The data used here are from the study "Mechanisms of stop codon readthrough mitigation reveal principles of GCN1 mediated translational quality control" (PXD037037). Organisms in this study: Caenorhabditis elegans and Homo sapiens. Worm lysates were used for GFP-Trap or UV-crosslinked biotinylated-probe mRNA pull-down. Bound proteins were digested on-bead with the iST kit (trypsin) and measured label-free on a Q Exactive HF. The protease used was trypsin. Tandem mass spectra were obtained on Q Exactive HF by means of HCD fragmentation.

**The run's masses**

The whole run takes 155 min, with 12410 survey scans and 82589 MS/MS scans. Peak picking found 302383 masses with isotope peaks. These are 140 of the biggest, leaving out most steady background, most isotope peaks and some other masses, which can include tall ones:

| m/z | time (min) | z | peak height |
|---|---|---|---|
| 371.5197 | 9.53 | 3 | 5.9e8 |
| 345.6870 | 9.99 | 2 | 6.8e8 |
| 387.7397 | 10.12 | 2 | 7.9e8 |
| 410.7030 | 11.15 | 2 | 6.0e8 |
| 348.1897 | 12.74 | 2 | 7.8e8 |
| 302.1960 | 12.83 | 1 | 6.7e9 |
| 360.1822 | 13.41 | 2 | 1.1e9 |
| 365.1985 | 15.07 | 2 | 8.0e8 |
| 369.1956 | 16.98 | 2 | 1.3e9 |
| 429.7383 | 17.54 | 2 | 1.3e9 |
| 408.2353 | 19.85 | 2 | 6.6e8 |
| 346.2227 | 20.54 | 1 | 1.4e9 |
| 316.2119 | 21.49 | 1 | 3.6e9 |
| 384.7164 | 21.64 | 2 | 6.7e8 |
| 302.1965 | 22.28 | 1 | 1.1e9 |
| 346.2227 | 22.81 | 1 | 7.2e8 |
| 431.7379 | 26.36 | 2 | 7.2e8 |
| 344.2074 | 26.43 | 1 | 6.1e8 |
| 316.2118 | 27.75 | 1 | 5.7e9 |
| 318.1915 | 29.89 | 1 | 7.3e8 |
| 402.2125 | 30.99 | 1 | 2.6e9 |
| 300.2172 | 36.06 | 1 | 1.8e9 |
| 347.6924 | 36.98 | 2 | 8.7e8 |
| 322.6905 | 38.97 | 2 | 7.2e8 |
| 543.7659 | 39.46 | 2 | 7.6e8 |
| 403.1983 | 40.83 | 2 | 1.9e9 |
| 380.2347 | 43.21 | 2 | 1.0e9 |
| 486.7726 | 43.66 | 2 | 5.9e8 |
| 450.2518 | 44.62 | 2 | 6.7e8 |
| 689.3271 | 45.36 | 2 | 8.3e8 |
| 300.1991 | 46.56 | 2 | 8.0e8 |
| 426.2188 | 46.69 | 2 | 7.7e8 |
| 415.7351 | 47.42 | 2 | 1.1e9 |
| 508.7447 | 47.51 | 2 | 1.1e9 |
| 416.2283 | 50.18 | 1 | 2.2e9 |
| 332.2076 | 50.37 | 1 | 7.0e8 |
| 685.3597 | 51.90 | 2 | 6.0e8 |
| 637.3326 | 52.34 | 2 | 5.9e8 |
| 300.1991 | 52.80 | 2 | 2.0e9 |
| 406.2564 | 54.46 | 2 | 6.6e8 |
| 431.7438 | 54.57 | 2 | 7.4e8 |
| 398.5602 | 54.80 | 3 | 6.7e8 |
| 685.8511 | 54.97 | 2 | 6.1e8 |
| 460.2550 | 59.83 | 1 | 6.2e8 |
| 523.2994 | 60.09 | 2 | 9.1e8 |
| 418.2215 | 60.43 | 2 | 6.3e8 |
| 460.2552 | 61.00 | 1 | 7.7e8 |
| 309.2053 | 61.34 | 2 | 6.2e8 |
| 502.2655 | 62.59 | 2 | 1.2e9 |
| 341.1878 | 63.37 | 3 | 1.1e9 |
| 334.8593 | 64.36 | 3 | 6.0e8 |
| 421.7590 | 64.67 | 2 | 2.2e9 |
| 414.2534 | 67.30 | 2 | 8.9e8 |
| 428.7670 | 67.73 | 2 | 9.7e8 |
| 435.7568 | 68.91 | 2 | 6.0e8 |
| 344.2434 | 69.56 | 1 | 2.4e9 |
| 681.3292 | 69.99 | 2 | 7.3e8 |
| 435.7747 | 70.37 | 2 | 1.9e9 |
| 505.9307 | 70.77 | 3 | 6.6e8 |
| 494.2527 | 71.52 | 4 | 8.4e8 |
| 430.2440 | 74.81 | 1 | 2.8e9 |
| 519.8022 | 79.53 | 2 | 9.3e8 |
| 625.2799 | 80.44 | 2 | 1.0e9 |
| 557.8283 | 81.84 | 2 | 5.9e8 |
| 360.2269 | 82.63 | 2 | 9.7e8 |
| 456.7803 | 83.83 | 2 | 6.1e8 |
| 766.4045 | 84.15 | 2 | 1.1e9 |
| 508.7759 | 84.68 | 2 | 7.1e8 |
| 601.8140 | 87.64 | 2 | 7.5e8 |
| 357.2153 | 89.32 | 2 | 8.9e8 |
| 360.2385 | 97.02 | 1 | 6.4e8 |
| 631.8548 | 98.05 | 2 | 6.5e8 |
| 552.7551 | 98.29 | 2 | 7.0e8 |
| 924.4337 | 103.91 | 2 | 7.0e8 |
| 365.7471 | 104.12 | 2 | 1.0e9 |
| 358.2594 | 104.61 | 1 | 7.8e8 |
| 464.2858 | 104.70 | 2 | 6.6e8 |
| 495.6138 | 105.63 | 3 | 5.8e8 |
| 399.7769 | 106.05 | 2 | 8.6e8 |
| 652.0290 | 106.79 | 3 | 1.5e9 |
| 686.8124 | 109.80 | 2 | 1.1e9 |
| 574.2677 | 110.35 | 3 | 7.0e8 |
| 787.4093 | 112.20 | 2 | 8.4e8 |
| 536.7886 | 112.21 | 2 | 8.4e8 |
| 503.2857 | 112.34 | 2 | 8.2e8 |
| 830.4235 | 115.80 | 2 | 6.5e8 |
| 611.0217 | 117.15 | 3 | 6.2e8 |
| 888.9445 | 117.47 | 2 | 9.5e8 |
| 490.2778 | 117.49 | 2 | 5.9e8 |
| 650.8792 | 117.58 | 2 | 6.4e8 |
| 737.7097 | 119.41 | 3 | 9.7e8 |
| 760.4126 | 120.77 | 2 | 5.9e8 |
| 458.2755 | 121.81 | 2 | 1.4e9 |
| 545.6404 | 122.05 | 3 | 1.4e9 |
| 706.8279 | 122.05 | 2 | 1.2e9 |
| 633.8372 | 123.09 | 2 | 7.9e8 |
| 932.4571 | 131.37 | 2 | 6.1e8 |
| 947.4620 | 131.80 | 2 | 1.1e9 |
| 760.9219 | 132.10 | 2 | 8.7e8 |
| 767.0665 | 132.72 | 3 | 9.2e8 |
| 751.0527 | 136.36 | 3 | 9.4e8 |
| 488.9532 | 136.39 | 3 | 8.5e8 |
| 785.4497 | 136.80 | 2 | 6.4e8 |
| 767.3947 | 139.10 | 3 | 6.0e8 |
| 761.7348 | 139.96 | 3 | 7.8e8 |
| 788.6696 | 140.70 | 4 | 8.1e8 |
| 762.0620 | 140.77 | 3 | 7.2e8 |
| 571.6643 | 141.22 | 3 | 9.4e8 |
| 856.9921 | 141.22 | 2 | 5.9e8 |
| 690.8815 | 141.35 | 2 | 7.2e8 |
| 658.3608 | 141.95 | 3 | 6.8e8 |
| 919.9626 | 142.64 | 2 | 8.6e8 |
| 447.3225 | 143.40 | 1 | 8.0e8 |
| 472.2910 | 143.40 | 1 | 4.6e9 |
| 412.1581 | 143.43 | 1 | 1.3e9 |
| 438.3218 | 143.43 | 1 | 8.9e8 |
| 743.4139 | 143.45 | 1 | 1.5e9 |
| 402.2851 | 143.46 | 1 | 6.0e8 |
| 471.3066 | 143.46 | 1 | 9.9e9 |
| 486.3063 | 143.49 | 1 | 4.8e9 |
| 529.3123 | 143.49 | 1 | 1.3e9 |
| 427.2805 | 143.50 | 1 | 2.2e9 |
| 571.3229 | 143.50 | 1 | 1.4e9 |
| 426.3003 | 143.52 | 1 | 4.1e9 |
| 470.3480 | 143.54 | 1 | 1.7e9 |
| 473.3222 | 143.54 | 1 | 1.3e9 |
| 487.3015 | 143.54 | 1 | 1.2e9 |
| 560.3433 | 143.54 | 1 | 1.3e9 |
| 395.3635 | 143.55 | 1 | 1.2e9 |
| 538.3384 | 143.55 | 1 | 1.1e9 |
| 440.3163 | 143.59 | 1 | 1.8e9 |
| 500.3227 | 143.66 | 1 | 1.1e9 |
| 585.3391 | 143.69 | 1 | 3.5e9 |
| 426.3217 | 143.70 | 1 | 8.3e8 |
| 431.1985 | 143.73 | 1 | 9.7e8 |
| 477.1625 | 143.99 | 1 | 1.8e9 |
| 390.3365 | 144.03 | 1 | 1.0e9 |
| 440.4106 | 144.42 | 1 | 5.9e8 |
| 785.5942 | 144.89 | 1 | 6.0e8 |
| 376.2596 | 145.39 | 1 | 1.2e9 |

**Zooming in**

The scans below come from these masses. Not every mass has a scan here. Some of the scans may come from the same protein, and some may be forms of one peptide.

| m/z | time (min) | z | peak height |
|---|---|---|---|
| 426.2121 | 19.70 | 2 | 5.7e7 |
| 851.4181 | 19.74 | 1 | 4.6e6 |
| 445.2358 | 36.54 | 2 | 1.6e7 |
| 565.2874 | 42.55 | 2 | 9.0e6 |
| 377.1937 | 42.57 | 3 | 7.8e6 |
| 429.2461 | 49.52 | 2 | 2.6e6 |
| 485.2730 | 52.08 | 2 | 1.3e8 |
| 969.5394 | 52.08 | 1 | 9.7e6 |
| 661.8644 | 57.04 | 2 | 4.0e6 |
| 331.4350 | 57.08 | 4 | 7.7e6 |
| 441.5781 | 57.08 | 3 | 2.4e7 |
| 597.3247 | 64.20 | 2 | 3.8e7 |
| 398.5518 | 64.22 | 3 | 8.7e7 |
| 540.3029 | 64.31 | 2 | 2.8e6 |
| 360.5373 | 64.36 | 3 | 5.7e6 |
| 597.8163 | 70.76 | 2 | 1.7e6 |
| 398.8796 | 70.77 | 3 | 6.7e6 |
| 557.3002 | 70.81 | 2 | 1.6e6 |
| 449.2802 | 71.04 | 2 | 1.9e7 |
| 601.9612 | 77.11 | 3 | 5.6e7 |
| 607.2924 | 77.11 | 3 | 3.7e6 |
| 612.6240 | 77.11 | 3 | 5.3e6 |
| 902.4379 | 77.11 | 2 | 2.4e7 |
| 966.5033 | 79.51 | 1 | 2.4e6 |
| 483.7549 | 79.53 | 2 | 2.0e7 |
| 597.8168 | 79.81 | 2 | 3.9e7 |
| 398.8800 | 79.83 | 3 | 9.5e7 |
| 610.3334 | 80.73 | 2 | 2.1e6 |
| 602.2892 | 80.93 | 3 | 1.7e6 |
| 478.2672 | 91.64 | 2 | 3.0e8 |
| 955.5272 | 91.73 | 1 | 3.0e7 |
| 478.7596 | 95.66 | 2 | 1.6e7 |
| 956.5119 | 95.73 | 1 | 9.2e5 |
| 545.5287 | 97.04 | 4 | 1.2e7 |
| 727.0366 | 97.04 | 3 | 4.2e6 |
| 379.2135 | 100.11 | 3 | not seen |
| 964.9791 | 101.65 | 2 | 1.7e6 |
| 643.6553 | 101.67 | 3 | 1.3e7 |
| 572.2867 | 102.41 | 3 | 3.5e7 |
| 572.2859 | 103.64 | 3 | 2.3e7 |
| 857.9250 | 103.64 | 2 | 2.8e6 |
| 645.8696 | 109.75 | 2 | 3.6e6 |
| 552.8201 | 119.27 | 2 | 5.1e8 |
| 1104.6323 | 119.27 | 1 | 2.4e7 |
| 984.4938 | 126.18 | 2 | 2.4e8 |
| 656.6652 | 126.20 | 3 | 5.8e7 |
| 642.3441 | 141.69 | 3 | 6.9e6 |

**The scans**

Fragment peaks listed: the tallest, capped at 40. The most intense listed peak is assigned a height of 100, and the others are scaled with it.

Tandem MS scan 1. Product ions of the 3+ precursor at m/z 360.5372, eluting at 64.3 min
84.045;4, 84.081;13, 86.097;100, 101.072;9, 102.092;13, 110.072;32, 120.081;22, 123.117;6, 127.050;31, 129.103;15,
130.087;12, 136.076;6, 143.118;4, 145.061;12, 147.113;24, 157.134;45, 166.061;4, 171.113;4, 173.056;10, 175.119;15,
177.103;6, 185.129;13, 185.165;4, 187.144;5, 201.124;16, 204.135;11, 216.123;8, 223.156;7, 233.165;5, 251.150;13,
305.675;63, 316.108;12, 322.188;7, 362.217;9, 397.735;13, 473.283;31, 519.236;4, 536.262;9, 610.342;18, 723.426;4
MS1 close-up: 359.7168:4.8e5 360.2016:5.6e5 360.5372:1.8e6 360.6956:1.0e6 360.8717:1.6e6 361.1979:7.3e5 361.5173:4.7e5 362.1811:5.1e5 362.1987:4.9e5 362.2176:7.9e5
Top candidate: GDIALHLNAR
How sure: secure
From: 32 kDa GBP (lec-2, Q20684)
Matched peaks: immonium L/I at 86.097, y5^2 at 305.675, int. IA-28 at 157.134, immonium H at 110.072, y4 at 473.283, y5 at 610.342, y1 at 175.119, y7^2 at 397.735, int. IA at 185.129, int. LH at 251.150, a2 at 145.061, b2 at 173.056, y6^2 at 362.217, int. ALH at 322.188, int. LH-28 at 223.156, y6 at 723.426

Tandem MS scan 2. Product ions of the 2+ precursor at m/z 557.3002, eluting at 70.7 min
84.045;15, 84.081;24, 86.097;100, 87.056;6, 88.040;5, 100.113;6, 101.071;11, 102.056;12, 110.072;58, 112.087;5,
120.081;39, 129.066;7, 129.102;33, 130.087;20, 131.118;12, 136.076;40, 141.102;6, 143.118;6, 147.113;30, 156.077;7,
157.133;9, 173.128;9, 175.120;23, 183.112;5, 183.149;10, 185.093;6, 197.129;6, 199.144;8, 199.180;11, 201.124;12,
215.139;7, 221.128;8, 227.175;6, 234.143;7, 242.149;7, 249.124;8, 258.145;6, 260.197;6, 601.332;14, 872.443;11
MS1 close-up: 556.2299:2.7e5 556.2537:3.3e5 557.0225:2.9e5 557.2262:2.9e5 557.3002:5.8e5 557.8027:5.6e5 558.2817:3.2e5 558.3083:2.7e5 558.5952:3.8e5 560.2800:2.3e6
Top candidate: LQDGVPDTLR
How sure: outside chance
From: Phospholipid-transporting ATPase (tat-4, Q7JPE3), if the peptide is right
Matched peaks: immonium L/I at 86.097, y1 at 175.120, immonium Q-17 at 84.045, y5 at 601.332, y8 at 872.443, immonium Q at 101.071, b2 at 242.149, immonium D at 88.040, immonium R-17 at 112.087

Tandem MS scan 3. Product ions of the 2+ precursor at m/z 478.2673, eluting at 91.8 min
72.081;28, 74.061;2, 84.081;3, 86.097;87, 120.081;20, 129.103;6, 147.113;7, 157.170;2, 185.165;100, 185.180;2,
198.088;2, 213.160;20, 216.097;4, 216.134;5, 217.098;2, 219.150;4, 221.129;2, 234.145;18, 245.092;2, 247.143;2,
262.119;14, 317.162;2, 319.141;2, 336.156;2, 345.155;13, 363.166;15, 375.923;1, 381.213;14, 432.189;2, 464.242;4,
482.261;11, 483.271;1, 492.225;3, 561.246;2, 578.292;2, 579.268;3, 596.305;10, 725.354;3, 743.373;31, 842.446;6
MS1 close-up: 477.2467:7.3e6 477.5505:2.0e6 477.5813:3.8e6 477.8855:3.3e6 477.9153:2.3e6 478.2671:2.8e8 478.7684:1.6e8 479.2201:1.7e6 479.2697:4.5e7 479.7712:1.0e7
Top candidate: LVFNTFSK
How sure: secure
From: 32 kDa GBP (lec-2, Q20684)
Matched peaks: a2 at 185.165, immonium L/I at 86.097, y6 at 743.373, immonium V at 72.081, immonium F at 120.081, b2 at 213.160, y2 at 234.145, int. FNT at 363.166, int. FN at 262.119, y3 at 381.213, int. FNT-18 at 345.155, y4 at 482.261, y5 at 596.305, y1 at 147.113, y1-18 at 129.103, y7 at 842.446, y2-18 at 216.134, int. NT at 216.097, int. VF-28 at 219.150, immonium K-17 at 84.081, y5-18 at 578.292, immonium T at 74.061, int. NT-18 at 198.088, int. VF at 247.143, int. TFS at 336.156

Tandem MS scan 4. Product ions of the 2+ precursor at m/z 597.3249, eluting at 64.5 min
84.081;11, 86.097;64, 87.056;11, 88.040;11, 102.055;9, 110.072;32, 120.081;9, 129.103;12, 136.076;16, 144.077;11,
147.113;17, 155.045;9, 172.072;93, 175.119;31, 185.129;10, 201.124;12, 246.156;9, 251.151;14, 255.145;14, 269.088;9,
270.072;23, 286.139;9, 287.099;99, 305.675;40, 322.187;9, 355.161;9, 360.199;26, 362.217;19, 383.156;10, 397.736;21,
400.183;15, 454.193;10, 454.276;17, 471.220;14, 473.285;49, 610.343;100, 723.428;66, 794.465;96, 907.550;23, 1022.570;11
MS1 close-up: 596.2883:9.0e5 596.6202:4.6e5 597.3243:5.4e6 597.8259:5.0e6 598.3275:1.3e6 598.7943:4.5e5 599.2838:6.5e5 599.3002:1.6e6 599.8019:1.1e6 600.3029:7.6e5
Against scan 1, the neutral mass is about 114.05 Da heavier. Shared peaks include that scan's y1, y4, y5, y5^2, y6, y6^2 and y7^2. Moved by the same mass: that scan's b2 to 287.099 (b3 here).
Top candidate: NGDIALHLNAR
How sure: secure
From: 32 kDa GBP (lec-2, Q20684)
Matched peaks: y5 at 610.343, b3 at 287.099, y7 at 794.465, b2 at 172.072, y6 at 723.428, immonium L/I at 86.097, y4 at 473.285, y5^2 at 305.675, immonium H at 110.072, y1 at 175.119, y3 at 360.199, y8 at 907.550, b3-17 at 270.072, y7^2 at 397.736, y6^2 at 362.217, y8^2 at 454.276, b4 at 400.183, int. LH at 251.151, b5 at 471.220, a2 at 144.077, a1 at 87.056, y9 at 1022.570, immonium D at 88.040, b4-17 at 383.156, b5-17 at 454.193, int. IA at 185.129, int. GDI at 286.139, int. ALH at 322.187, b2-17 at 155.045, y2 at 246.156, b3-18 at 269.088

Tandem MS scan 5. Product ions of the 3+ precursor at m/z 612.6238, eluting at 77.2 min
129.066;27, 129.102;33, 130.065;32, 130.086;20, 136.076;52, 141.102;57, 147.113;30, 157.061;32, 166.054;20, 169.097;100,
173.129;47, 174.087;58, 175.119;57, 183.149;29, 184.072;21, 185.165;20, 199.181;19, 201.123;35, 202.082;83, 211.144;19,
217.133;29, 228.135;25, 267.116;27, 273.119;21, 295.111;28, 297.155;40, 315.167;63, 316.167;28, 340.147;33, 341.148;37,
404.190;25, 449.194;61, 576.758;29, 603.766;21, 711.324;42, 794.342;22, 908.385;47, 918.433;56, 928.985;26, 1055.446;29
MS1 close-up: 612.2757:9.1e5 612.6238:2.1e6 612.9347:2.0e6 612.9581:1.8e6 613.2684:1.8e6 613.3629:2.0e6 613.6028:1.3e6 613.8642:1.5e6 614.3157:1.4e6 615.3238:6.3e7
Top candidate: NSLINSAW(+31.99)GNEEREGK
How sure: outside chance
From: 32 kDa GBP (lec-2, Q20684), if the peptide is right
Matched peaks: b2 at 202.082, b3 at 315.167, a2 at 174.087, b8 at 918.433, b3-18 at 297.155, y1-18 at 129.102, y1 at 147.113, int. NSA at 273.119, b2-18 at 184.072, y1-17 at 130.086

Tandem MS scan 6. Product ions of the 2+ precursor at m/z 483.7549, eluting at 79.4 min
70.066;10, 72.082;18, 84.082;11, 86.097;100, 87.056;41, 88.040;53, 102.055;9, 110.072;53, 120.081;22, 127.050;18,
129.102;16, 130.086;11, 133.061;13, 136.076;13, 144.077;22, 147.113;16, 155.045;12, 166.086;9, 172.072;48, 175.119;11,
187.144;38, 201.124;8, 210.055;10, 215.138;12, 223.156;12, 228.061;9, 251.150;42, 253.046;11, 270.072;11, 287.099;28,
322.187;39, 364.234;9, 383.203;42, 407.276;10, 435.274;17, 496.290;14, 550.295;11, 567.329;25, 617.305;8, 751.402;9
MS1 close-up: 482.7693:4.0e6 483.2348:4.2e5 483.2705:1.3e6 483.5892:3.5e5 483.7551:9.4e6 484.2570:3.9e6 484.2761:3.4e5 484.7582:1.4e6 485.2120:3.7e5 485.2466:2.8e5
Compared with scan 4, this peptide measures about 227.14 Da lighter. Recurring here: scan 4's b2 and b3. Shifted by that mass: scan 4's y3 to 133.061 (y1 here), y5 to 383.203 (y3 here), y6 to 496.290 (y4 here), y7 to 567.329 (y5 here).
Top candidate: NGDIALHLN
How sure: secure
From: 32 kDa GBP (lec-2, Q20684)
Matched peaks: immonium L/I at 86.097, immonium D at 88.040, immonium H at 110.072, b2 at 172.072, int. LH at 251.150, y3 at 383.203, a1 at 87.056, int. ALH at 322.187, b3 at 287.099, y5 at 567.329, a2 at 144.077, int. IALH at 435.274, y4 at 496.290, y1 at 133.061, b2-17 at 155.045, int. LH-28 at 223.156, y5-17 at 550.295, b3-17 at 270.072, int. LHL at 364.234

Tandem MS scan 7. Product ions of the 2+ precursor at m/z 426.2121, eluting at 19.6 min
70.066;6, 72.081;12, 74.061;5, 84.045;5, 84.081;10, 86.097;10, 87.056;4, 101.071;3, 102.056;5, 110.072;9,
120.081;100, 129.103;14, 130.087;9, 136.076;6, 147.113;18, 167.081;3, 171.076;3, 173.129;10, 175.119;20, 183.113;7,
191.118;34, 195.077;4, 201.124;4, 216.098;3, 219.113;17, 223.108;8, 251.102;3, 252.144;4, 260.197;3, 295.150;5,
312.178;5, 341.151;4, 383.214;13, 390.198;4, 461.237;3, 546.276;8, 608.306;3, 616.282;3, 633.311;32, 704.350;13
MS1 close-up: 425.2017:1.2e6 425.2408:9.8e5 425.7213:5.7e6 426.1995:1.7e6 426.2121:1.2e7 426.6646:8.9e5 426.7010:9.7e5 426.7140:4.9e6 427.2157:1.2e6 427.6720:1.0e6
Top candidate: FASYAHR
How sure: secure
From: 32 kDa GBP (lec-2, Q20684)
Matched peaks: immonium F at 120.081, a2 at 191.118, y5 at 633.311, y1 at 175.119, b2 at 219.113, y6 at 704.350, y3 at 383.214, immonium H at 110.072, int. SY-28 at 223.108, y4 at 546.276, immonium Y at 136.076, y2-17 at 295.150, y2 at 312.178, int. SY at 251.102, y5-17 at 616.282

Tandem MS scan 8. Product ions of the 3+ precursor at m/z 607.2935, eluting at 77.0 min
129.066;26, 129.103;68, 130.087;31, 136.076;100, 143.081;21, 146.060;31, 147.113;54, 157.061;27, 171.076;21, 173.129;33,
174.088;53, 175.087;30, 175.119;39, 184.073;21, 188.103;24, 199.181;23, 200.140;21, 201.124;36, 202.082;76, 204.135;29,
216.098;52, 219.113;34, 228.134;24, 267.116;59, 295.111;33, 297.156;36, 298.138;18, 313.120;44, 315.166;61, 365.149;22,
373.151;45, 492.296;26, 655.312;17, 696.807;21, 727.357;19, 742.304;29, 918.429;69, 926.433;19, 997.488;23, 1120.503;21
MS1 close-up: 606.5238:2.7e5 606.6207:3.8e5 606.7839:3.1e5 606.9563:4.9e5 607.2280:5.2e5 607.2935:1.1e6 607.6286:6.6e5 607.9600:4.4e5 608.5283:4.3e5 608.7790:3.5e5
Top candidate: NSLINSAW(+15.99)GNEEREGK
How sure: uncertain
From: 32 kDa GBP (lec-2, Q20684), if the peptide is right
Matched peaks: b2 at 202.082, y8 at 918.429, y1-18 at 129.103, b3 at 315.166, y1 at 147.113, a2 at 174.088, b3-18 at 297.156, y1-17 at 130.087, y2 at 204.135, y12^2 at 696.807, y9 at 1120.503, b2-18 at 184.073, b3-17 at 298.138

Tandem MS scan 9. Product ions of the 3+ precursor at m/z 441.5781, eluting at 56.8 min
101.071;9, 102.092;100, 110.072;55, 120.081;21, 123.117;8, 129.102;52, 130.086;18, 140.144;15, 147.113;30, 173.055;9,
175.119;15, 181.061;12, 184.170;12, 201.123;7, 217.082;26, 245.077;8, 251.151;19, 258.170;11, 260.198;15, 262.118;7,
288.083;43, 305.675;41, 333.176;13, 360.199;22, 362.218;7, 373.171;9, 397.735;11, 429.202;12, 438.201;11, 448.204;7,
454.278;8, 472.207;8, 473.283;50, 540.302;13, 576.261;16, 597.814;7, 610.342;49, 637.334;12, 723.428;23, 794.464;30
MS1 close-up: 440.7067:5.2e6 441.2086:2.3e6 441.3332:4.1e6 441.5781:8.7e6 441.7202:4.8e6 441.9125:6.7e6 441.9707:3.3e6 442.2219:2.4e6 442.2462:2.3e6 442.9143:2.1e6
Relative to scan 4, this peptide measures about 129.08 Da heavier. The peaks in common include that scan's y4, y5, y5^2, y6, y6^2, y7, y7^2 and y8^2.
Top candidate: KN(+0.98)GDIALHLNAR
How sure: secure
From: 32 kDa GBP (lec-2, Q20684)
Matched peaks: immonium H at 110.072, y4 at 473.283, y5 at 610.342, int. N(+0.98)GD at 288.083, y5^2 at 305.675, y7 at 794.464, y6 at 723.428, y3 at 360.199, y1 at 175.119, y10^2 at 540.302, y7^2 at 397.735, y8^2 at 454.278, y6^2 at 362.218, y11^2 at 597.814

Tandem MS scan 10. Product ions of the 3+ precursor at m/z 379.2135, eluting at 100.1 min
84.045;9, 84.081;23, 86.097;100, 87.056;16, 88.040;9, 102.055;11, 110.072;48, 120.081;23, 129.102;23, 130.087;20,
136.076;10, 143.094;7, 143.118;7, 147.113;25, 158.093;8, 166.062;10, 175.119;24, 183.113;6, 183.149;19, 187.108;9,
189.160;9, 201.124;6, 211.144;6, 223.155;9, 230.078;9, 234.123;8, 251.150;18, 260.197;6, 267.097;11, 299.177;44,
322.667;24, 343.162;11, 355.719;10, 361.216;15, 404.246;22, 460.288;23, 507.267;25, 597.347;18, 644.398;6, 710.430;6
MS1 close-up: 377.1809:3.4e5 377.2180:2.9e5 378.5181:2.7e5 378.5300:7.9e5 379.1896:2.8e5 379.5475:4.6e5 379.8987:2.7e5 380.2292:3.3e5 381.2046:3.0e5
Top candidate: NDVPLHVSVR
How sure: secure
From: 32 kDa GBP (lec-2, Q20684)
Matched peaks: immonium L/I at 86.097, immonium H at 110.072, y5^2 at 299.177, y1 at 175.119, y4 at 460.288, y7^2 at 404.246, int. PL-28 at 183.149, y5 at 597.347, int. LH at 251.150, a1 at 87.056, y3 at 361.216, y6^2 at 355.719, int. VS at 187.108, immonium D at 88.040, int. LH-28 at 223.155, b2 at 230.078, y1-17 at 158.093, int. PL at 211.144, y6 at 710.430

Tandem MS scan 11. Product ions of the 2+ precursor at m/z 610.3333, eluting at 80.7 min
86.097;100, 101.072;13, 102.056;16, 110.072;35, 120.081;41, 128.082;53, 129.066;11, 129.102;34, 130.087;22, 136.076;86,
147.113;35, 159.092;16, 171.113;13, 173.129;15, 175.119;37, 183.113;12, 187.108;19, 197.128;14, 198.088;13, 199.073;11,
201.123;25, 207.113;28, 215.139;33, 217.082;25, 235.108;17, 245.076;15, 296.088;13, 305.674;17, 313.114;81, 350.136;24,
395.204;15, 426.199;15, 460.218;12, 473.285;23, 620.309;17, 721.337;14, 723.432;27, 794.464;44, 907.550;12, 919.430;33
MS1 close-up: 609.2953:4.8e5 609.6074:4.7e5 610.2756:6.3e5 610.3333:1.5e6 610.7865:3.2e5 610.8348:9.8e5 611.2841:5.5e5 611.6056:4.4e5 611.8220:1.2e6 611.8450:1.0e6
Relative to scan 4, the neutral mass is about 26.02 Da heavier. Recurring here: that scan's y1, y4, y5^2, y6, y7 and y8. Shifted by that mass: scan 4's b2 to 198.088, b3 to 313.114, b4 to 426.199.
Top candidate: (+26.02)-NGDIALHLNAR
How sure: favoured
From: 32 kDa GBP (lec-2, Q20684), if the peptide is right
Matched peaks: immonium L/I at 86.097, b3 at 313.114, y7 at 794.464, y1 at 175.119, immonium H at 110.072, y6 at 723.432, y4 at 473.285, y5^2 at 305.674, b4 at 426.199, b2 at 198.088, b3-17 at 296.088, y8 at 907.550

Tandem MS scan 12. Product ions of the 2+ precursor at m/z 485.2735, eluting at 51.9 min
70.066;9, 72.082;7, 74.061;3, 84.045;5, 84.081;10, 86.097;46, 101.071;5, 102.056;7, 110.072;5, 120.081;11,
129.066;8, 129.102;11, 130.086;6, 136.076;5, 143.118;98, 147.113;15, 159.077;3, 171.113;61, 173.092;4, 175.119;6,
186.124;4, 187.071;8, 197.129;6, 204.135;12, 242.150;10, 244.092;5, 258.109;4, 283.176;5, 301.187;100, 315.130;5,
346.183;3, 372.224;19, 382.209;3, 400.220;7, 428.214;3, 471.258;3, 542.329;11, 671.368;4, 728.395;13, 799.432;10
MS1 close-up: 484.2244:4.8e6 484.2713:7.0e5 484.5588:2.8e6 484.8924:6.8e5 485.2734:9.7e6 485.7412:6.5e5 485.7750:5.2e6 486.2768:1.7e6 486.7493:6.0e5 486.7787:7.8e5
Top candidate: GLAGEGLAPGK
How sure: secure
From: 32 kDa GBP (lec-2, Q20684)
Matched peaks: y3 at 301.187, a2 at 143.118, b2 at 171.113, immonium L/I at 86.097, y4 at 372.224, y1 at 147.113, y8 at 728.395, y2 at 204.135, y1-18 at 129.102, y6 at 542.329, b3 at 242.150, y9 at 799.432, immonium K-17 at 84.081, immonium P at 70.066, int. GE at 187.071, int. AG at 129.066, y9^2 at 400.220, immonium E at 102.056, y1-17 at 130.086, int. GEG at 244.092, immonium E-18 at 84.045, int. AG-28 at 101.071, y3-18 at 283.176, int. AGEG at 315.130, int. AGE at 258.109, y2-18 at 186.124, y7 at 671.368, int. GE-28 at 159.077, b5 at 428.214

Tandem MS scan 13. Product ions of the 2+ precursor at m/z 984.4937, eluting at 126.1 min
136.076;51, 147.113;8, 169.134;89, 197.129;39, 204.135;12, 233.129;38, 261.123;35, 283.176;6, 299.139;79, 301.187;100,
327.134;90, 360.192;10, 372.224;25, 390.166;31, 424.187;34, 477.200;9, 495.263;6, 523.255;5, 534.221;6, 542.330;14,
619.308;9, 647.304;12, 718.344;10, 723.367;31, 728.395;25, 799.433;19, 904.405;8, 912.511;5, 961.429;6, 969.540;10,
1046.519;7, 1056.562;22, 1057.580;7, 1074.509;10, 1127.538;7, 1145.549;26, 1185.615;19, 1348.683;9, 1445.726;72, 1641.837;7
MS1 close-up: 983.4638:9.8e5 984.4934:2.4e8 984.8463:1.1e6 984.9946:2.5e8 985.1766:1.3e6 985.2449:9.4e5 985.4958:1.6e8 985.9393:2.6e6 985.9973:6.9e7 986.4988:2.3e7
Relative to scan 12, the neutral mass is about 998.44 Da heavier. Recurring here: scan 12's y1, y2, y3, y4, y6, y8 and y9.
Top candidate: YYPVPYESGLAGEGLAPGK
How sure: secure
From: 32 kDa GBP (lec-2, Q20684)
Matched peaks: y3 at 301.187, b2 at 327.134, int. PV-28 at 169.134, a2 at 299.139, y15 at 1445.726, immonium Y at 136.076, int. PV at 197.129, int. YP-28 at 233.129, int. YP at 261.123, b3 at 424.187, int. PYE at 390.166, y15^2 at 723.367, y8 at 728.395, y4 at 372.224, y12 at 1056.562, y13 at 1185.615, y9 at 799.433, y6 at 542.330, y2 at 204.135, int. PYESGL at 647.304, int. YPV at 360.192, y11 at 969.540, int. PYES at 477.200, y14 at 1348.683, y1 at 147.113, y17 at 1641.837, a4 at 495.263, int. PYESG at 534.221, y3-18 at 283.176, b4 at 523.255, y10 at 912.511

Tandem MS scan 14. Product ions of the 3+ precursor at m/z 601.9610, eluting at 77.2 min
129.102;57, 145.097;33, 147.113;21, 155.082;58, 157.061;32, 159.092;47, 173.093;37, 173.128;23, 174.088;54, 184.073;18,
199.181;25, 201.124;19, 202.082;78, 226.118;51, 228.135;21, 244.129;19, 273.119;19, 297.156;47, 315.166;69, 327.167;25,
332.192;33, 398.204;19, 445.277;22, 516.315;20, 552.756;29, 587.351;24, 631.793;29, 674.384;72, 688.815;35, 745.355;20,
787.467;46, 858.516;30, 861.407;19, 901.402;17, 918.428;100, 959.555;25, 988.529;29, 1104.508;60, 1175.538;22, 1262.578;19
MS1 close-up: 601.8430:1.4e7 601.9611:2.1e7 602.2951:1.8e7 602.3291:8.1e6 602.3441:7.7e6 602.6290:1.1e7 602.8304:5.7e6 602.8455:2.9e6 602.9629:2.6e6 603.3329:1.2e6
Top candidate: NSLINSAWGNEEREGK
How sure: secure
From: 32 kDa GBP (lec-2, Q20684)
Matched peaks: y8 at 918.428, b2 at 202.082, b3 at 315.166, y9 at 1104.508, y1-18 at 129.102, a2 at 174.088, b3-18 at 297.156, immonium W at 159.092, y12^2 at 688.815, y11^2 at 631.793, y9^2 at 552.756, int. SL-28 at 173.128, y10 at 1175.538, int. IN at 228.135, y1 at 147.113, y13^2 at 745.355, y11 at 1262.578, int. NSA at 273.119, int. SL at 201.124, y7 at 861.407, b2-18 at 184.073, y8-17 at 901.402

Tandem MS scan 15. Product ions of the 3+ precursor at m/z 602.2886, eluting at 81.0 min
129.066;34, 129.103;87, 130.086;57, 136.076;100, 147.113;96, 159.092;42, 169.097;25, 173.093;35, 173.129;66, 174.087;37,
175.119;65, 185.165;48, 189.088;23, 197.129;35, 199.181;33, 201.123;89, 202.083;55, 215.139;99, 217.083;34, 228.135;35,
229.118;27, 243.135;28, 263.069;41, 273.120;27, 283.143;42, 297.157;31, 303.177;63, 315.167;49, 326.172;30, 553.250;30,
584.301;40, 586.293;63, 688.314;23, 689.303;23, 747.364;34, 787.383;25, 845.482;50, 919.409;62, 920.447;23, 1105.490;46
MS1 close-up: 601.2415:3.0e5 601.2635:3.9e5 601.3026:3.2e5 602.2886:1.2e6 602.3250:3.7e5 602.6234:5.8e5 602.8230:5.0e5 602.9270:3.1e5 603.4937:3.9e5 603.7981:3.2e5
Against scan 14, this peptide measures about 0.98 Da heavier. Recurring here: scan 14's b2, b3 and y1. Shifted by that mass, divided by the ion's charge: scan 14's y8 to 919.409, y9 to 1105.490, y9^2 to 553.250, y12^2 to 689.303.
Top candidate: NSLINSAWGN(+0.98)EEREGK
How sure: probable
From: 32 kDa GBP (lec-2, Q20684)
Matched peaks: y1 at 147.113, y1-18 at 129.103, y8 at 919.409, y1-17 at 130.086, b2 at 202.083, b3 at 315.167, y9 at 1105.490, immonium W at 159.092, a2 at 174.087, y6 at 747.364, b3-18 at 297.157, y9^2 at 553.250, int. NSA at 273.120, y12^2 at 689.303

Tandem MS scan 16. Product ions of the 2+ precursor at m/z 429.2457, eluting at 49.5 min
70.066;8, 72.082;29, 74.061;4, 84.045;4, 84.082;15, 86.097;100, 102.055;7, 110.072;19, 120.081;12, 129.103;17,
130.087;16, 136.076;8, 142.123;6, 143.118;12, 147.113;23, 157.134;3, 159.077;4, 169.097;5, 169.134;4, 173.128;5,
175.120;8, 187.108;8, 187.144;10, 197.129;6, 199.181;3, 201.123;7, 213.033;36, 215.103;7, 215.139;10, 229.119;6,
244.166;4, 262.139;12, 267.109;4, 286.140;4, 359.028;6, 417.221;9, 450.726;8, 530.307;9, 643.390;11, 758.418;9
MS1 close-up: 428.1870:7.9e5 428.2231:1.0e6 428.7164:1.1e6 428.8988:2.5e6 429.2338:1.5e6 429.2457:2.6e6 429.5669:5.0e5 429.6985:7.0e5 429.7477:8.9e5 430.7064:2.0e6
Top candidate: VDLINQR
How sure: secure
From: GTP binding protein (ras-2, G5EGA7)
Matched peaks: immonium L/I at 86.097, immonium V at 72.082, y5 at 643.390, y3 at 417.221, y6 at 758.418, y4 at 530.307, y1 at 175.120, a2 at 187.108, b2 at 215.103, immonium Q-17 at 84.045

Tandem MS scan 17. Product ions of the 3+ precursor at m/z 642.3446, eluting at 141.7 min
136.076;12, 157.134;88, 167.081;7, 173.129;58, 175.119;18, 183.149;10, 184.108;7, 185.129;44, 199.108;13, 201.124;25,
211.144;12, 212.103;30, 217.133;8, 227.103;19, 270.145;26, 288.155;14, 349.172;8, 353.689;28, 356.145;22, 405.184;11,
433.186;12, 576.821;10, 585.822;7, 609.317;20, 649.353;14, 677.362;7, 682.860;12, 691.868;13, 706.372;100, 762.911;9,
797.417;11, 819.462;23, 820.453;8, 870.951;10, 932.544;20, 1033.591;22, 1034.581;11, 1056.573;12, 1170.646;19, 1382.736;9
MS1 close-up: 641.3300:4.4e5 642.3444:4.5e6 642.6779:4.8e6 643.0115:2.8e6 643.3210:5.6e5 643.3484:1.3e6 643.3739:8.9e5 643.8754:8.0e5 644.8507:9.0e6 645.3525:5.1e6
Top candidate: SLSIPEELGTVTHVLSDK
How sure: probable
From: Phospholipid-transporting ATPase (tat-4, Q7JPE3)
Matched peaks: a2 at 173.129, b3-18 at 270.145, b2 at 201.124, int. PEE at 356.145, b6-18 at 609.317, b3 at 288.155, y10 at 1056.573, b13^2 at 682.860, y11-17^2 at 576.821, y14^2 at 762.911, y3 at 349.172

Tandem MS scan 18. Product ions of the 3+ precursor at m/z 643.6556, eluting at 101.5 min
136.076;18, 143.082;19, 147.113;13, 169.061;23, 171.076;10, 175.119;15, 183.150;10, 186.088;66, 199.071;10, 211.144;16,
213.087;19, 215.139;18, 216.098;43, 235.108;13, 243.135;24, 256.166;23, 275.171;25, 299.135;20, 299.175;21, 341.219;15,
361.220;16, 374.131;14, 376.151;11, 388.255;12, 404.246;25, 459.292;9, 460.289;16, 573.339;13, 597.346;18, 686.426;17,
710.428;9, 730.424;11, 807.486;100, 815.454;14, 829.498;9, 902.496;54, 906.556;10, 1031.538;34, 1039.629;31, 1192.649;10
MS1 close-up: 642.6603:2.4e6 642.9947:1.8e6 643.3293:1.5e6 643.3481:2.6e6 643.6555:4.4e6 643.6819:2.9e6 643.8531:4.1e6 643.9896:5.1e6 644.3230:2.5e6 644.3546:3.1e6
Against scan 10, this peptide measures about 793.33 Da heavier. Shared peaks include scan 10's y1, y3, y4, y5, y5^2, y6 and y7^2.
Top candidate: TNTADFSGNDVPLHVSVR
How sure: secure
From: 32 kDa GBP (lec-2, Q20684)
Matched peaks: y7 at 807.486, b2 at 216.098, y7^2 at 404.246, y5^2 at 299.175, b3-18 at 299.135, y5 at 597.346, y4 at 460.289, y3 at 361.220, y1 at 175.119, int. SGND at 374.131, y11 at 1192.649, b2-17 at 199.071, y8 at 906.556, y6 at 710.428

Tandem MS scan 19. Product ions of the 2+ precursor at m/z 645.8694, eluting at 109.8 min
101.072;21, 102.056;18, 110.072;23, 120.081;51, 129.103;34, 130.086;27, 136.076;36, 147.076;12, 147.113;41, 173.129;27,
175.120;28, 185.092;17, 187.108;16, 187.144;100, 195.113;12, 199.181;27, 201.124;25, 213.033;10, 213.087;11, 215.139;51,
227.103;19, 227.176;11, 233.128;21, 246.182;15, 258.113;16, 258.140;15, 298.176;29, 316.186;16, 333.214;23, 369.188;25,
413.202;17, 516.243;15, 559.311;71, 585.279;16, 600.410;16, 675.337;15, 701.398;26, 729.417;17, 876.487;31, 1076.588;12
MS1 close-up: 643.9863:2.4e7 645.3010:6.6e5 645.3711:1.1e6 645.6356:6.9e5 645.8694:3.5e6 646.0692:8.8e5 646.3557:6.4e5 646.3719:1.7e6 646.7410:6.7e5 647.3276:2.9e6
Top candidate: TLTVFGIPEK(+58.01)K
How sure: favoured
From: 32 kDa GBP (lec-2, Q20684), if the peptide is right
Matched peaks: a2 at 187.144, y4 at 559.311, b2 at 215.139, immonium F at 120.081, y1 at 147.113, y1-18 at 129.103, y7 at 876.487, b3-18 at 298.176, y1-17 at 130.086, int. TV-28 at 173.129, int. TV at 201.124, y2 at 333.214, int. PE at 227.103, immonium E at 102.056, y6 at 729.417, int. PEK(+58.01) at 413.202, b3 at 316.186, y9 at 1076.588

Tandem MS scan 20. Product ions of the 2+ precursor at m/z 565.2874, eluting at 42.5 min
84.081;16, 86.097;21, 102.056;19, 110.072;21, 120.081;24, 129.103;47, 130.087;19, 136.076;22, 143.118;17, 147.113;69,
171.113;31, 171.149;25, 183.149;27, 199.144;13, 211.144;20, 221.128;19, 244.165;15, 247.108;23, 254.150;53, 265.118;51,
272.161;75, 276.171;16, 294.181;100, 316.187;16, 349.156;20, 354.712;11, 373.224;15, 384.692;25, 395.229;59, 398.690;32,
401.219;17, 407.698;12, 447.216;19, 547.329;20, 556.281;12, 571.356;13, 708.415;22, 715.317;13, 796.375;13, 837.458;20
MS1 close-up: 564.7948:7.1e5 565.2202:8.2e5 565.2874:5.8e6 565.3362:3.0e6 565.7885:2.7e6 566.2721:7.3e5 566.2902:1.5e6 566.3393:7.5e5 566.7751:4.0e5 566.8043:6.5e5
Top candidate: EYEHRVPLS
How sure: secure
From: 32 kDa GBP (lec-2, Q20684)
Matched peaks: a2 at 265.118, b6-18^2 at 398.690, y6 at 708.415, immonium Y at 136.076, immonium L/I at 86.097, immonium H at 110.072, b5-18^2 at 349.156, y7 at 837.458, a1 at 102.056, b7-18^2 at 447.216, y3 at 316.187, b6-18 at 796.375, b5 at 715.317, y5 at 571.356, p-18^2 at 556.281, b6^2 at 407.698, y6^2 at 354.712

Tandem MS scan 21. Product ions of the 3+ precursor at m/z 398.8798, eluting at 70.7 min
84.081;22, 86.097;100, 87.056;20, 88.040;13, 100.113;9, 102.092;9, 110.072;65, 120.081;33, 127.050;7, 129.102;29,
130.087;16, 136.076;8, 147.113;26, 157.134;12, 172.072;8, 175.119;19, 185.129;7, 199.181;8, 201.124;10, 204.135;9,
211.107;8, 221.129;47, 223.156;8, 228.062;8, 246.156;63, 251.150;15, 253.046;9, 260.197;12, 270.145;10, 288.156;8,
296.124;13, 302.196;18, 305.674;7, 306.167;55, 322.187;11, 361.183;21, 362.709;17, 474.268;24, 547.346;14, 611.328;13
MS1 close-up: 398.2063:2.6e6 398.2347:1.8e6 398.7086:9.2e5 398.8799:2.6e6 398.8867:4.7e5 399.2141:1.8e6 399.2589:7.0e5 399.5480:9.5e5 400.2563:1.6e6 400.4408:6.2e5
Against scan 4, the neutral mass is about 0.98 Da heavier. Recurring here: scan 4's b2, y1 and y2. Shifted by that mass, divided by the ion's charge: scan 4's y3 to 361.183, y4 to 474.268, y5 to 611.328, y5^2 to 306.167, y6^2 to 362.709.
Top candidate: NGDIALHLN(+0.98)AR
How sure: secure
From: 32 kDa GBP (lec-2, Q20684)
Matched peaks: immonium L/I at 86.097, immonium H at 110.072, y2 at 246.156, y5^2 at 306.167, y4 at 474.268, y3 at 361.183, a1 at 87.056, y1 at 175.119, y6^2 at 362.709, int. LH at 251.150, immonium D at 88.040, y5 at 611.328, int. IA-28 at 157.134, int. ALH at 322.187, int. LH-28 at 223.156, b2 at 172.072, int. IA at 185.129

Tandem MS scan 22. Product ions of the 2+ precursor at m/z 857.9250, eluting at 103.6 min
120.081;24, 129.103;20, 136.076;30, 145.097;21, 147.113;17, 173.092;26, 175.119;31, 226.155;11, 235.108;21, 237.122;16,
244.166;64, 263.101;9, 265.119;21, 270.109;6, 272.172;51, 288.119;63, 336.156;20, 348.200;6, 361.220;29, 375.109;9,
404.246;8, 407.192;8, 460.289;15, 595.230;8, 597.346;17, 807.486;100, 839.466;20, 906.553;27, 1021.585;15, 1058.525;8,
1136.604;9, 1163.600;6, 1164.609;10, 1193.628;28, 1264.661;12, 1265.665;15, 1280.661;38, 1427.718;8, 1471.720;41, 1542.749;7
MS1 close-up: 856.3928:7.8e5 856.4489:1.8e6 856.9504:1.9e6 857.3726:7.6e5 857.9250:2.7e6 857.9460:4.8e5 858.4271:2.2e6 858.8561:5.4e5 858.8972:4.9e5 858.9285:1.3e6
Against scan 18, the neutral mass is about 214.11 Da lighter. Recurring here: scan 18's y1, y3, y4, y5, y7 and y8.
Top candidate: TADFSGN(+0.98)DVPLHVSVR
How sure: secure
From: 32 kDa GBP (lec-2, Q20684)
Matched peaks: y7 at 807.486, b3 at 288.119, y12 at 1280.661, y1 at 175.119, y3 at 361.220, y11 at 1193.628, y8 at 906.553, b2 at 173.092, immonium F at 120.081, a2 at 145.097, int. FS at 235.108, y5 at 597.346, y9 at 1021.585, y4 at 460.289, y10 at 1136.604, int. DF at 263.101, y13 at 1427.718, y14 at 1542.749, b3-18 at 270.109

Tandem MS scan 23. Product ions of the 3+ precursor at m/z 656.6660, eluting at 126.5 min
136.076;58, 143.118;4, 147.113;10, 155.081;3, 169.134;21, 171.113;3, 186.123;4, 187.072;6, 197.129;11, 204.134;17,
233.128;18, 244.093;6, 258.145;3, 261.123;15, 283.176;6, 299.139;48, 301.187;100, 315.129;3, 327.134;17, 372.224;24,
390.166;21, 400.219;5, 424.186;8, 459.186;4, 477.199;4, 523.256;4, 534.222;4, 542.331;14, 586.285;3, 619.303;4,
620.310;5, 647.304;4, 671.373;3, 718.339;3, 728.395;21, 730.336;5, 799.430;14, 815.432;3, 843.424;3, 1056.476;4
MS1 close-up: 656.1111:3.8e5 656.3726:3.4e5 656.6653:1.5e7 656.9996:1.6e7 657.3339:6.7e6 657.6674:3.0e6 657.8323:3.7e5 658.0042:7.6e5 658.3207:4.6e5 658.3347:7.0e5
Same neutral mass as scan 13, in a different charge state and at about the same time. Recurring here: scan 13's b4, y1, y2, y3, y4, y6, y8 and y9.
Top candidate: YYPVPYESGLAGEGLAPGK
How sure: secure
From: 32 kDa GBP (lec-2, Q20684)
Matched peaks: y3 at 301.187, immonium Y at 136.076, a2 at 299.139, y4 at 372.224, y8 at 728.395, int. PYE at 390.166, int. PV-28 at 169.134, int. YP-28 at 233.128, y2 at 204.134, b2 at 327.134, int. YP at 261.123, y9 at 799.430, y6 at 542.331, int. PV at 197.129, y1 at 147.113, b3 at 424.186, int. GEG at 244.093, y3-18 at 283.176, int. GE at 187.072, y9^2 at 400.219, b5 at 620.310, int. GL-28 at 143.118, int. PYESGL at 647.304, b9 at 1056.476, y2-18 at 186.123, int. PYESG at 534.222, b4 at 523.256, int. PYES at 477.199, y7 at 671.373, int. SGL at 258.145, int. PG at 155.081, int. PVPYE at 586.285, int. GL at 171.113, int. AGEG at 315.129

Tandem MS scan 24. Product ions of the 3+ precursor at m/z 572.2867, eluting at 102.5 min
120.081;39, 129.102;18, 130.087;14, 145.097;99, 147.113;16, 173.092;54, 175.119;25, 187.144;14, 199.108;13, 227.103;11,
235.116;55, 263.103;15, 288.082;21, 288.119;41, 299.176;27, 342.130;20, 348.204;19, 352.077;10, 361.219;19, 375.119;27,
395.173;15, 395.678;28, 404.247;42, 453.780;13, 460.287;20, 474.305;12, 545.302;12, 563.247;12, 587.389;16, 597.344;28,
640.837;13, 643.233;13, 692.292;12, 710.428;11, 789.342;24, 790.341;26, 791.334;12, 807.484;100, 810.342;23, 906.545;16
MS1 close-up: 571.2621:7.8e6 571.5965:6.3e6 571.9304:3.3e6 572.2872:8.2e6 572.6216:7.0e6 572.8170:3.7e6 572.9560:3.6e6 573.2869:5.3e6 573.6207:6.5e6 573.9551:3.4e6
Same neutral mass as scan 22, at another charge. Recurring here: scan 22's b2, b3, y1, y3, y4, y5, y7 and y8.
Top candidate: TADFSGN(+0.98)DVPLHVSVR
How sure: probable
From: 32 kDa GBP (lec-2, Q20684)
Matched peaks: y7 at 807.484, a2 at 145.097, b2 at 173.092, y7^2 at 404.247, b3 at 288.119, immonium F at 120.081, y5 at 597.344, y5^2 at 299.176, y1 at 175.119, int. GN(+0.98)D at 288.082, y4 at 460.287, y3 at 361.219, int. PLH at 348.204, y8 at 906.545, int. DF at 263.103, y12^2 at 640.837, y8^2 at 453.780, y6 at 710.428

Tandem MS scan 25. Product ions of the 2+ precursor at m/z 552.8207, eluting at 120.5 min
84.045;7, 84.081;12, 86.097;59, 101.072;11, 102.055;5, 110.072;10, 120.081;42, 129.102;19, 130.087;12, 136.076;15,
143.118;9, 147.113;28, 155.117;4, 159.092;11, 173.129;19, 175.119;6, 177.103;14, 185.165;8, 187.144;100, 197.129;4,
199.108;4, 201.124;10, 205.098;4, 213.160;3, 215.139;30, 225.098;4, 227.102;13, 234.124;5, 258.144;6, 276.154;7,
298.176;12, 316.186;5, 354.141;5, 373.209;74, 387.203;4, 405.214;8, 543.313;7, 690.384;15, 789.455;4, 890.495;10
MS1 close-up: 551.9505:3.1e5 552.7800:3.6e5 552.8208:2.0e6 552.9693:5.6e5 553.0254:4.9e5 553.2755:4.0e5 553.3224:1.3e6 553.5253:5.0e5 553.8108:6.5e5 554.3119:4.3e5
Top candidate: TLTVFGIPEK
How sure: secure
From: 32 kDa GBP (lec-2, Q20684)
Matched peaks: a2 at 187.144, y3 at 373.209, immonium L/I at 86.097, immonium F at 120.081, b2 at 215.139, y1 at 147.113, int. TV-28 at 173.129, y1-18 at 129.102, y6 at 690.384, int. FG-28 at 177.103, int. PE at 227.102, immonium K-17 at 84.081, b3-18 at 298.176, y1-17 at 130.087, int. TV at 201.124, y8 at 890.495, int. TVFG at 405.214, y2 at 276.154, y5 at 543.313, immonium E-18 at 84.045, y2-18 at 258.144, b3 at 316.186, immonium E at 102.055, b2-18 at 197.129, int. PE-28 at 199.108, y7 at 789.455, int. FG at 205.098

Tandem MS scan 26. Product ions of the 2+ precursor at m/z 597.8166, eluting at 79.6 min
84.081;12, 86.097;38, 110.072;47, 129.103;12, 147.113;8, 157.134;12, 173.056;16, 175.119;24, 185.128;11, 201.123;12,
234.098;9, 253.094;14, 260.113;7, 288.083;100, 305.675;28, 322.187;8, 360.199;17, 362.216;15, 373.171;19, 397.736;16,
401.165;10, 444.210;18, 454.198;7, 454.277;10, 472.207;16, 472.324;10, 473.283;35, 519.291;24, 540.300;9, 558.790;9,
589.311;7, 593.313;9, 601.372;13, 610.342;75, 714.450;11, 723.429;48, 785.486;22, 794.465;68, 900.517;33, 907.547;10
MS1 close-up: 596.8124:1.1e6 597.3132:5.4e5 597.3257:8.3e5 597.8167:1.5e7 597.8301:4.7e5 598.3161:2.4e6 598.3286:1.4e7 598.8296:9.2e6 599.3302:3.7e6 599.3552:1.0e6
Against scan 4, the neutral mass is about 0.98 Da heavier. Recurring here: scan 4's y5, y5^2, y6, y6^2, y7, y7^2, y8 and y8^2. Shifted by that mass: scan 4's b2 to 173.056, b3 to 288.083, b4 to 401.165, b5 to 472.207.
Top candidate: N(+0.98)GDIALHLNAR
How sure: secure
From: 32 kDa GBP (lec-2, Q20684)
Matched peaks: b3 at 288.083, y5 at 610.342, y7 at 794.465, y6 at 723.429, immonium H at 110.072, immonium L/I at 86.097, y4 at 473.283, y5^2 at 305.675, y1 at 175.119, a4 at 373.171, a5 at 444.210, y3 at 360.199, b5 at 472.207, b2 at 173.056, y7^2 at 397.736, y6^2 at 362.216, int. IA-28 at 157.134, int. IA at 185.128, b4 at 401.165, y8^2 at 454.277, y8 at 907.547, y10^2 at 540.300, y5-17 at 593.313, int. ALH at 322.187, b5-18 at 454.198

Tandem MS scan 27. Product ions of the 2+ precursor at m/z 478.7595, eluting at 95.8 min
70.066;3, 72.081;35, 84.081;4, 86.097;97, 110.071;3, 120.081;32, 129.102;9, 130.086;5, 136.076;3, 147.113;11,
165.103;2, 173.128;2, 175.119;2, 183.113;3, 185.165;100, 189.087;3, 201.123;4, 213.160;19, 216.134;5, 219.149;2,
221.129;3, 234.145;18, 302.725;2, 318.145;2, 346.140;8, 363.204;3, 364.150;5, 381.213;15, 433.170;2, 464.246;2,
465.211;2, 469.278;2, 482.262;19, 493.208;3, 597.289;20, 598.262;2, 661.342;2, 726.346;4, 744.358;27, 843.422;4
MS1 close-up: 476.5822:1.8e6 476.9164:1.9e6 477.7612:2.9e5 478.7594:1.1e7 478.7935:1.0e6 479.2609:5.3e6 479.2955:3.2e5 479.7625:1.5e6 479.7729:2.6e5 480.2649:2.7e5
Relative to scan 3, this peptide measures about 0.98 Da heavier. The peaks in common include that scan's b2, y1, y2, y3 and y4. Shifted by that mass: that scan's y5 to 597.289, y6 to 744.358, y7 to 843.422.
Top candidate: LVFN(+0.98)TFSK
How sure: secure
From: 32 kDa GBP (lec-2, Q20684)
Matched peaks: a2 at 185.165, immonium L/I at 86.097, immonium V at 72.081, immonium F at 120.081, y6 at 744.358, y5 at 597.289, b2 at 213.160, y4 at 482.262, y2 at 234.145, y3 at 381.213, y1 at 147.113, y1-18 at 129.102, int. FN(+0.98)T-18 at 346.140, y2-18 at 216.134, y1-17 at 130.086, int. FN(+0.98)T at 364.150, immonium K-17 at 84.081, y6-18 at 726.346, y7 at 843.422, y3-18 at 363.204, y4-18 at 464.246

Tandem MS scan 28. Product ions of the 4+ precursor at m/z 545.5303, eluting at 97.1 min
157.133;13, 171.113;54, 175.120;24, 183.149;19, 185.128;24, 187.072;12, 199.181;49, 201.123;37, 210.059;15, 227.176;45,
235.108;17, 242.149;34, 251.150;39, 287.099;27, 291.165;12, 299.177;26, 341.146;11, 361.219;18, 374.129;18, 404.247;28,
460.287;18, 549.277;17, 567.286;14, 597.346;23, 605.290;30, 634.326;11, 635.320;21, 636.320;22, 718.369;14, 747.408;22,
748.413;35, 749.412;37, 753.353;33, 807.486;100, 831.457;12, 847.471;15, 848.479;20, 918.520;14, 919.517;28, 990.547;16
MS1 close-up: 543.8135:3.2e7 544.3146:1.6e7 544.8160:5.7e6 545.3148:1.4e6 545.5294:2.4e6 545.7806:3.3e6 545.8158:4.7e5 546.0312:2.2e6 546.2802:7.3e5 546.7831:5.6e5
Compared with scan 18, the neutral mass is about 250.15 Da heavier. Recurring here: that scan's y1, y3, y4, y5, y5^2, y7 and y7^2.
Top candidate: LHTNTADFSGNDVPLHVSVR
How sure: probable
From: 32 kDa GBP (lec-2, Q20684)
Matched peaks: y7 at 807.486, b2 at 251.150, b7 at 753.353, y7^2 at 404.247, int. GND at 287.099, y5^2 at 299.177, y1 at 175.120, y5 at 597.346, y4 at 460.287, int. SGND at 374.129, y3 at 361.219, b5-18 at 549.277, b5 at 567.286

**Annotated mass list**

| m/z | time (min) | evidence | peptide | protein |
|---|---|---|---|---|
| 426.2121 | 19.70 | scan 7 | FASYAHR | lec-2 |
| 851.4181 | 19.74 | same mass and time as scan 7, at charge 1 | FASYAHR | lec-2 |
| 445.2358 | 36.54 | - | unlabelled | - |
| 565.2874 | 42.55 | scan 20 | EYEHRVPLS | lec-2 |
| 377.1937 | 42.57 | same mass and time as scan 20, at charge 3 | EYEHRVPLS | lec-2 |
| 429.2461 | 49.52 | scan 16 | VDLINQR | ras-2 |
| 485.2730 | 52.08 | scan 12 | GLAGEGLAPGK | lec-2 |
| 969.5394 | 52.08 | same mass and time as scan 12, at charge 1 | GLAGEGLAPGK | lec-2 |
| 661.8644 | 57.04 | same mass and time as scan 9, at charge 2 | KN(+0.98)GDIALHLNAR | lec-2 |
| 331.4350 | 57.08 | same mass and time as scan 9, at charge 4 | KN(+0.98)GDIALHLNAR | lec-2 |
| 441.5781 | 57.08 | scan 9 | KN(+0.98)GDIALHLNAR | lec-2 |
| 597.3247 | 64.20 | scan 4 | NGDIALHLNAR | lec-2 |
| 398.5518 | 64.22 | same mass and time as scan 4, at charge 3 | NGDIALHLNAR | lec-2 |
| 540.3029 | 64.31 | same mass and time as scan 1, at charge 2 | GDIALHLNAR | lec-2 |
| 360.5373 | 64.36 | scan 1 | GDIALHLNAR | lec-2 |
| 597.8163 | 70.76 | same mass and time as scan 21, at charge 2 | NGDIALHLN(+0.98)AR | lec-2 |
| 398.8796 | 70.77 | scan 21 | NGDIALHLN(+0.98)AR | lec-2 |
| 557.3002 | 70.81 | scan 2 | LQDGVPDTLR (only a guess) | tat-4, if the peptide is right |
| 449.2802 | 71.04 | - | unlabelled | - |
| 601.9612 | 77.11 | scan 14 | NSLINSAWGNEEREGK | lec-2 |
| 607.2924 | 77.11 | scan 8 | NSLINSAW(+15.99)GNEEREGK (only a guess) | lec-2, if the peptide is right |
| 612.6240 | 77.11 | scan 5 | NSLINSAW(+31.99)GNEEREGK (only a guess) | lec-2, if the peptide is right |
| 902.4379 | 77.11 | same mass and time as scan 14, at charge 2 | NSLINSAWGNEEREGK | lec-2 |
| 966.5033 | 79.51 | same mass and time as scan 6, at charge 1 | NGDIALHLN | lec-2 |
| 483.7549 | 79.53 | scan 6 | NGDIALHLN | lec-2 |
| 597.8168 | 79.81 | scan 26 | N(+0.98)GDIALHLNAR | lec-2 |
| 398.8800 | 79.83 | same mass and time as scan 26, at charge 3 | N(+0.98)GDIALHLNAR | lec-2 |
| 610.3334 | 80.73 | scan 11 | (+26.02)-NGDIALHLNAR (uncertain) | lec-2, if the peptide is right |
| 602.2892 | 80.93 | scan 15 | NSLINSAWGN(+0.98)EEREGK | lec-2 |
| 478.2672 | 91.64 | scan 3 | LVFNTFSK | lec-2 |
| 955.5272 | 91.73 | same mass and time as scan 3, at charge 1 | LVFNTFSK | lec-2 |
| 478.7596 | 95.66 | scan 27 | LVFN(+0.98)TFSK | lec-2 |
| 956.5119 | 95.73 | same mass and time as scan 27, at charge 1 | LVFN(+0.98)TFSK | lec-2 |
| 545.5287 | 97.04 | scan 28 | LHTNTADFSGNDVPLHVSVR | lec-2 |
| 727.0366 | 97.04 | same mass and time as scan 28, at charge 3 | LHTNTADFSGNDVPLHVSVR | lec-2 |
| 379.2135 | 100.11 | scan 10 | NDVPLHVSVR | lec-2 |
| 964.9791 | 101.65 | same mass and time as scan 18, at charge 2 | TNTADFSGNDVPLHVSVR | lec-2 |
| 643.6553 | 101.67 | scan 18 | TNTADFSGNDVPLHVSVR | lec-2 |
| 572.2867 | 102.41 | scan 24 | TADFSGN(+0.98)DVPLHVSVR | lec-2 |
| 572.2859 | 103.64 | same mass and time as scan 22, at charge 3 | TADFSGN(+0.98)DVPLHVSVR | lec-2 |
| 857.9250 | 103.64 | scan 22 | TADFSGN(+0.98)DVPLHVSVR | lec-2 |
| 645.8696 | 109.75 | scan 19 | TLTVFGIPEK(+58.01)K (uncertain) | lec-2, if the peptide is right |
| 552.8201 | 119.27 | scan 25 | TLTVFGIPEK | lec-2 |
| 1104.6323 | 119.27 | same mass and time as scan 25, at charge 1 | TLTVFGIPEK | lec-2 |
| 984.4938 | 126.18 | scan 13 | YYPVPYESGLAGEGLAPGK | lec-2 |
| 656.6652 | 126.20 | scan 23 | YYPVPYESGLAGEGLAPGK | lec-2 |
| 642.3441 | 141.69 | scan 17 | SLSIPEELGTVTHVLSDK | tat-4 |

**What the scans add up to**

- Scans 1, 3, 4, 6, 7, 9, 10, 12, 13, 14, 15, 18, 20, 21, 22, 23, 24, 25, 26, 27 and 28: 15 peptides of 32 kDa GBP (lec-2, Q20684). These scans cover residues 1009-1028, 1034-1041, 1082-1090, 1112-1140, 1152-1163, 1172-1187 and 1216-1222 of its 1245 residues. Scans 5, 8, 11 and 19 may belong here too.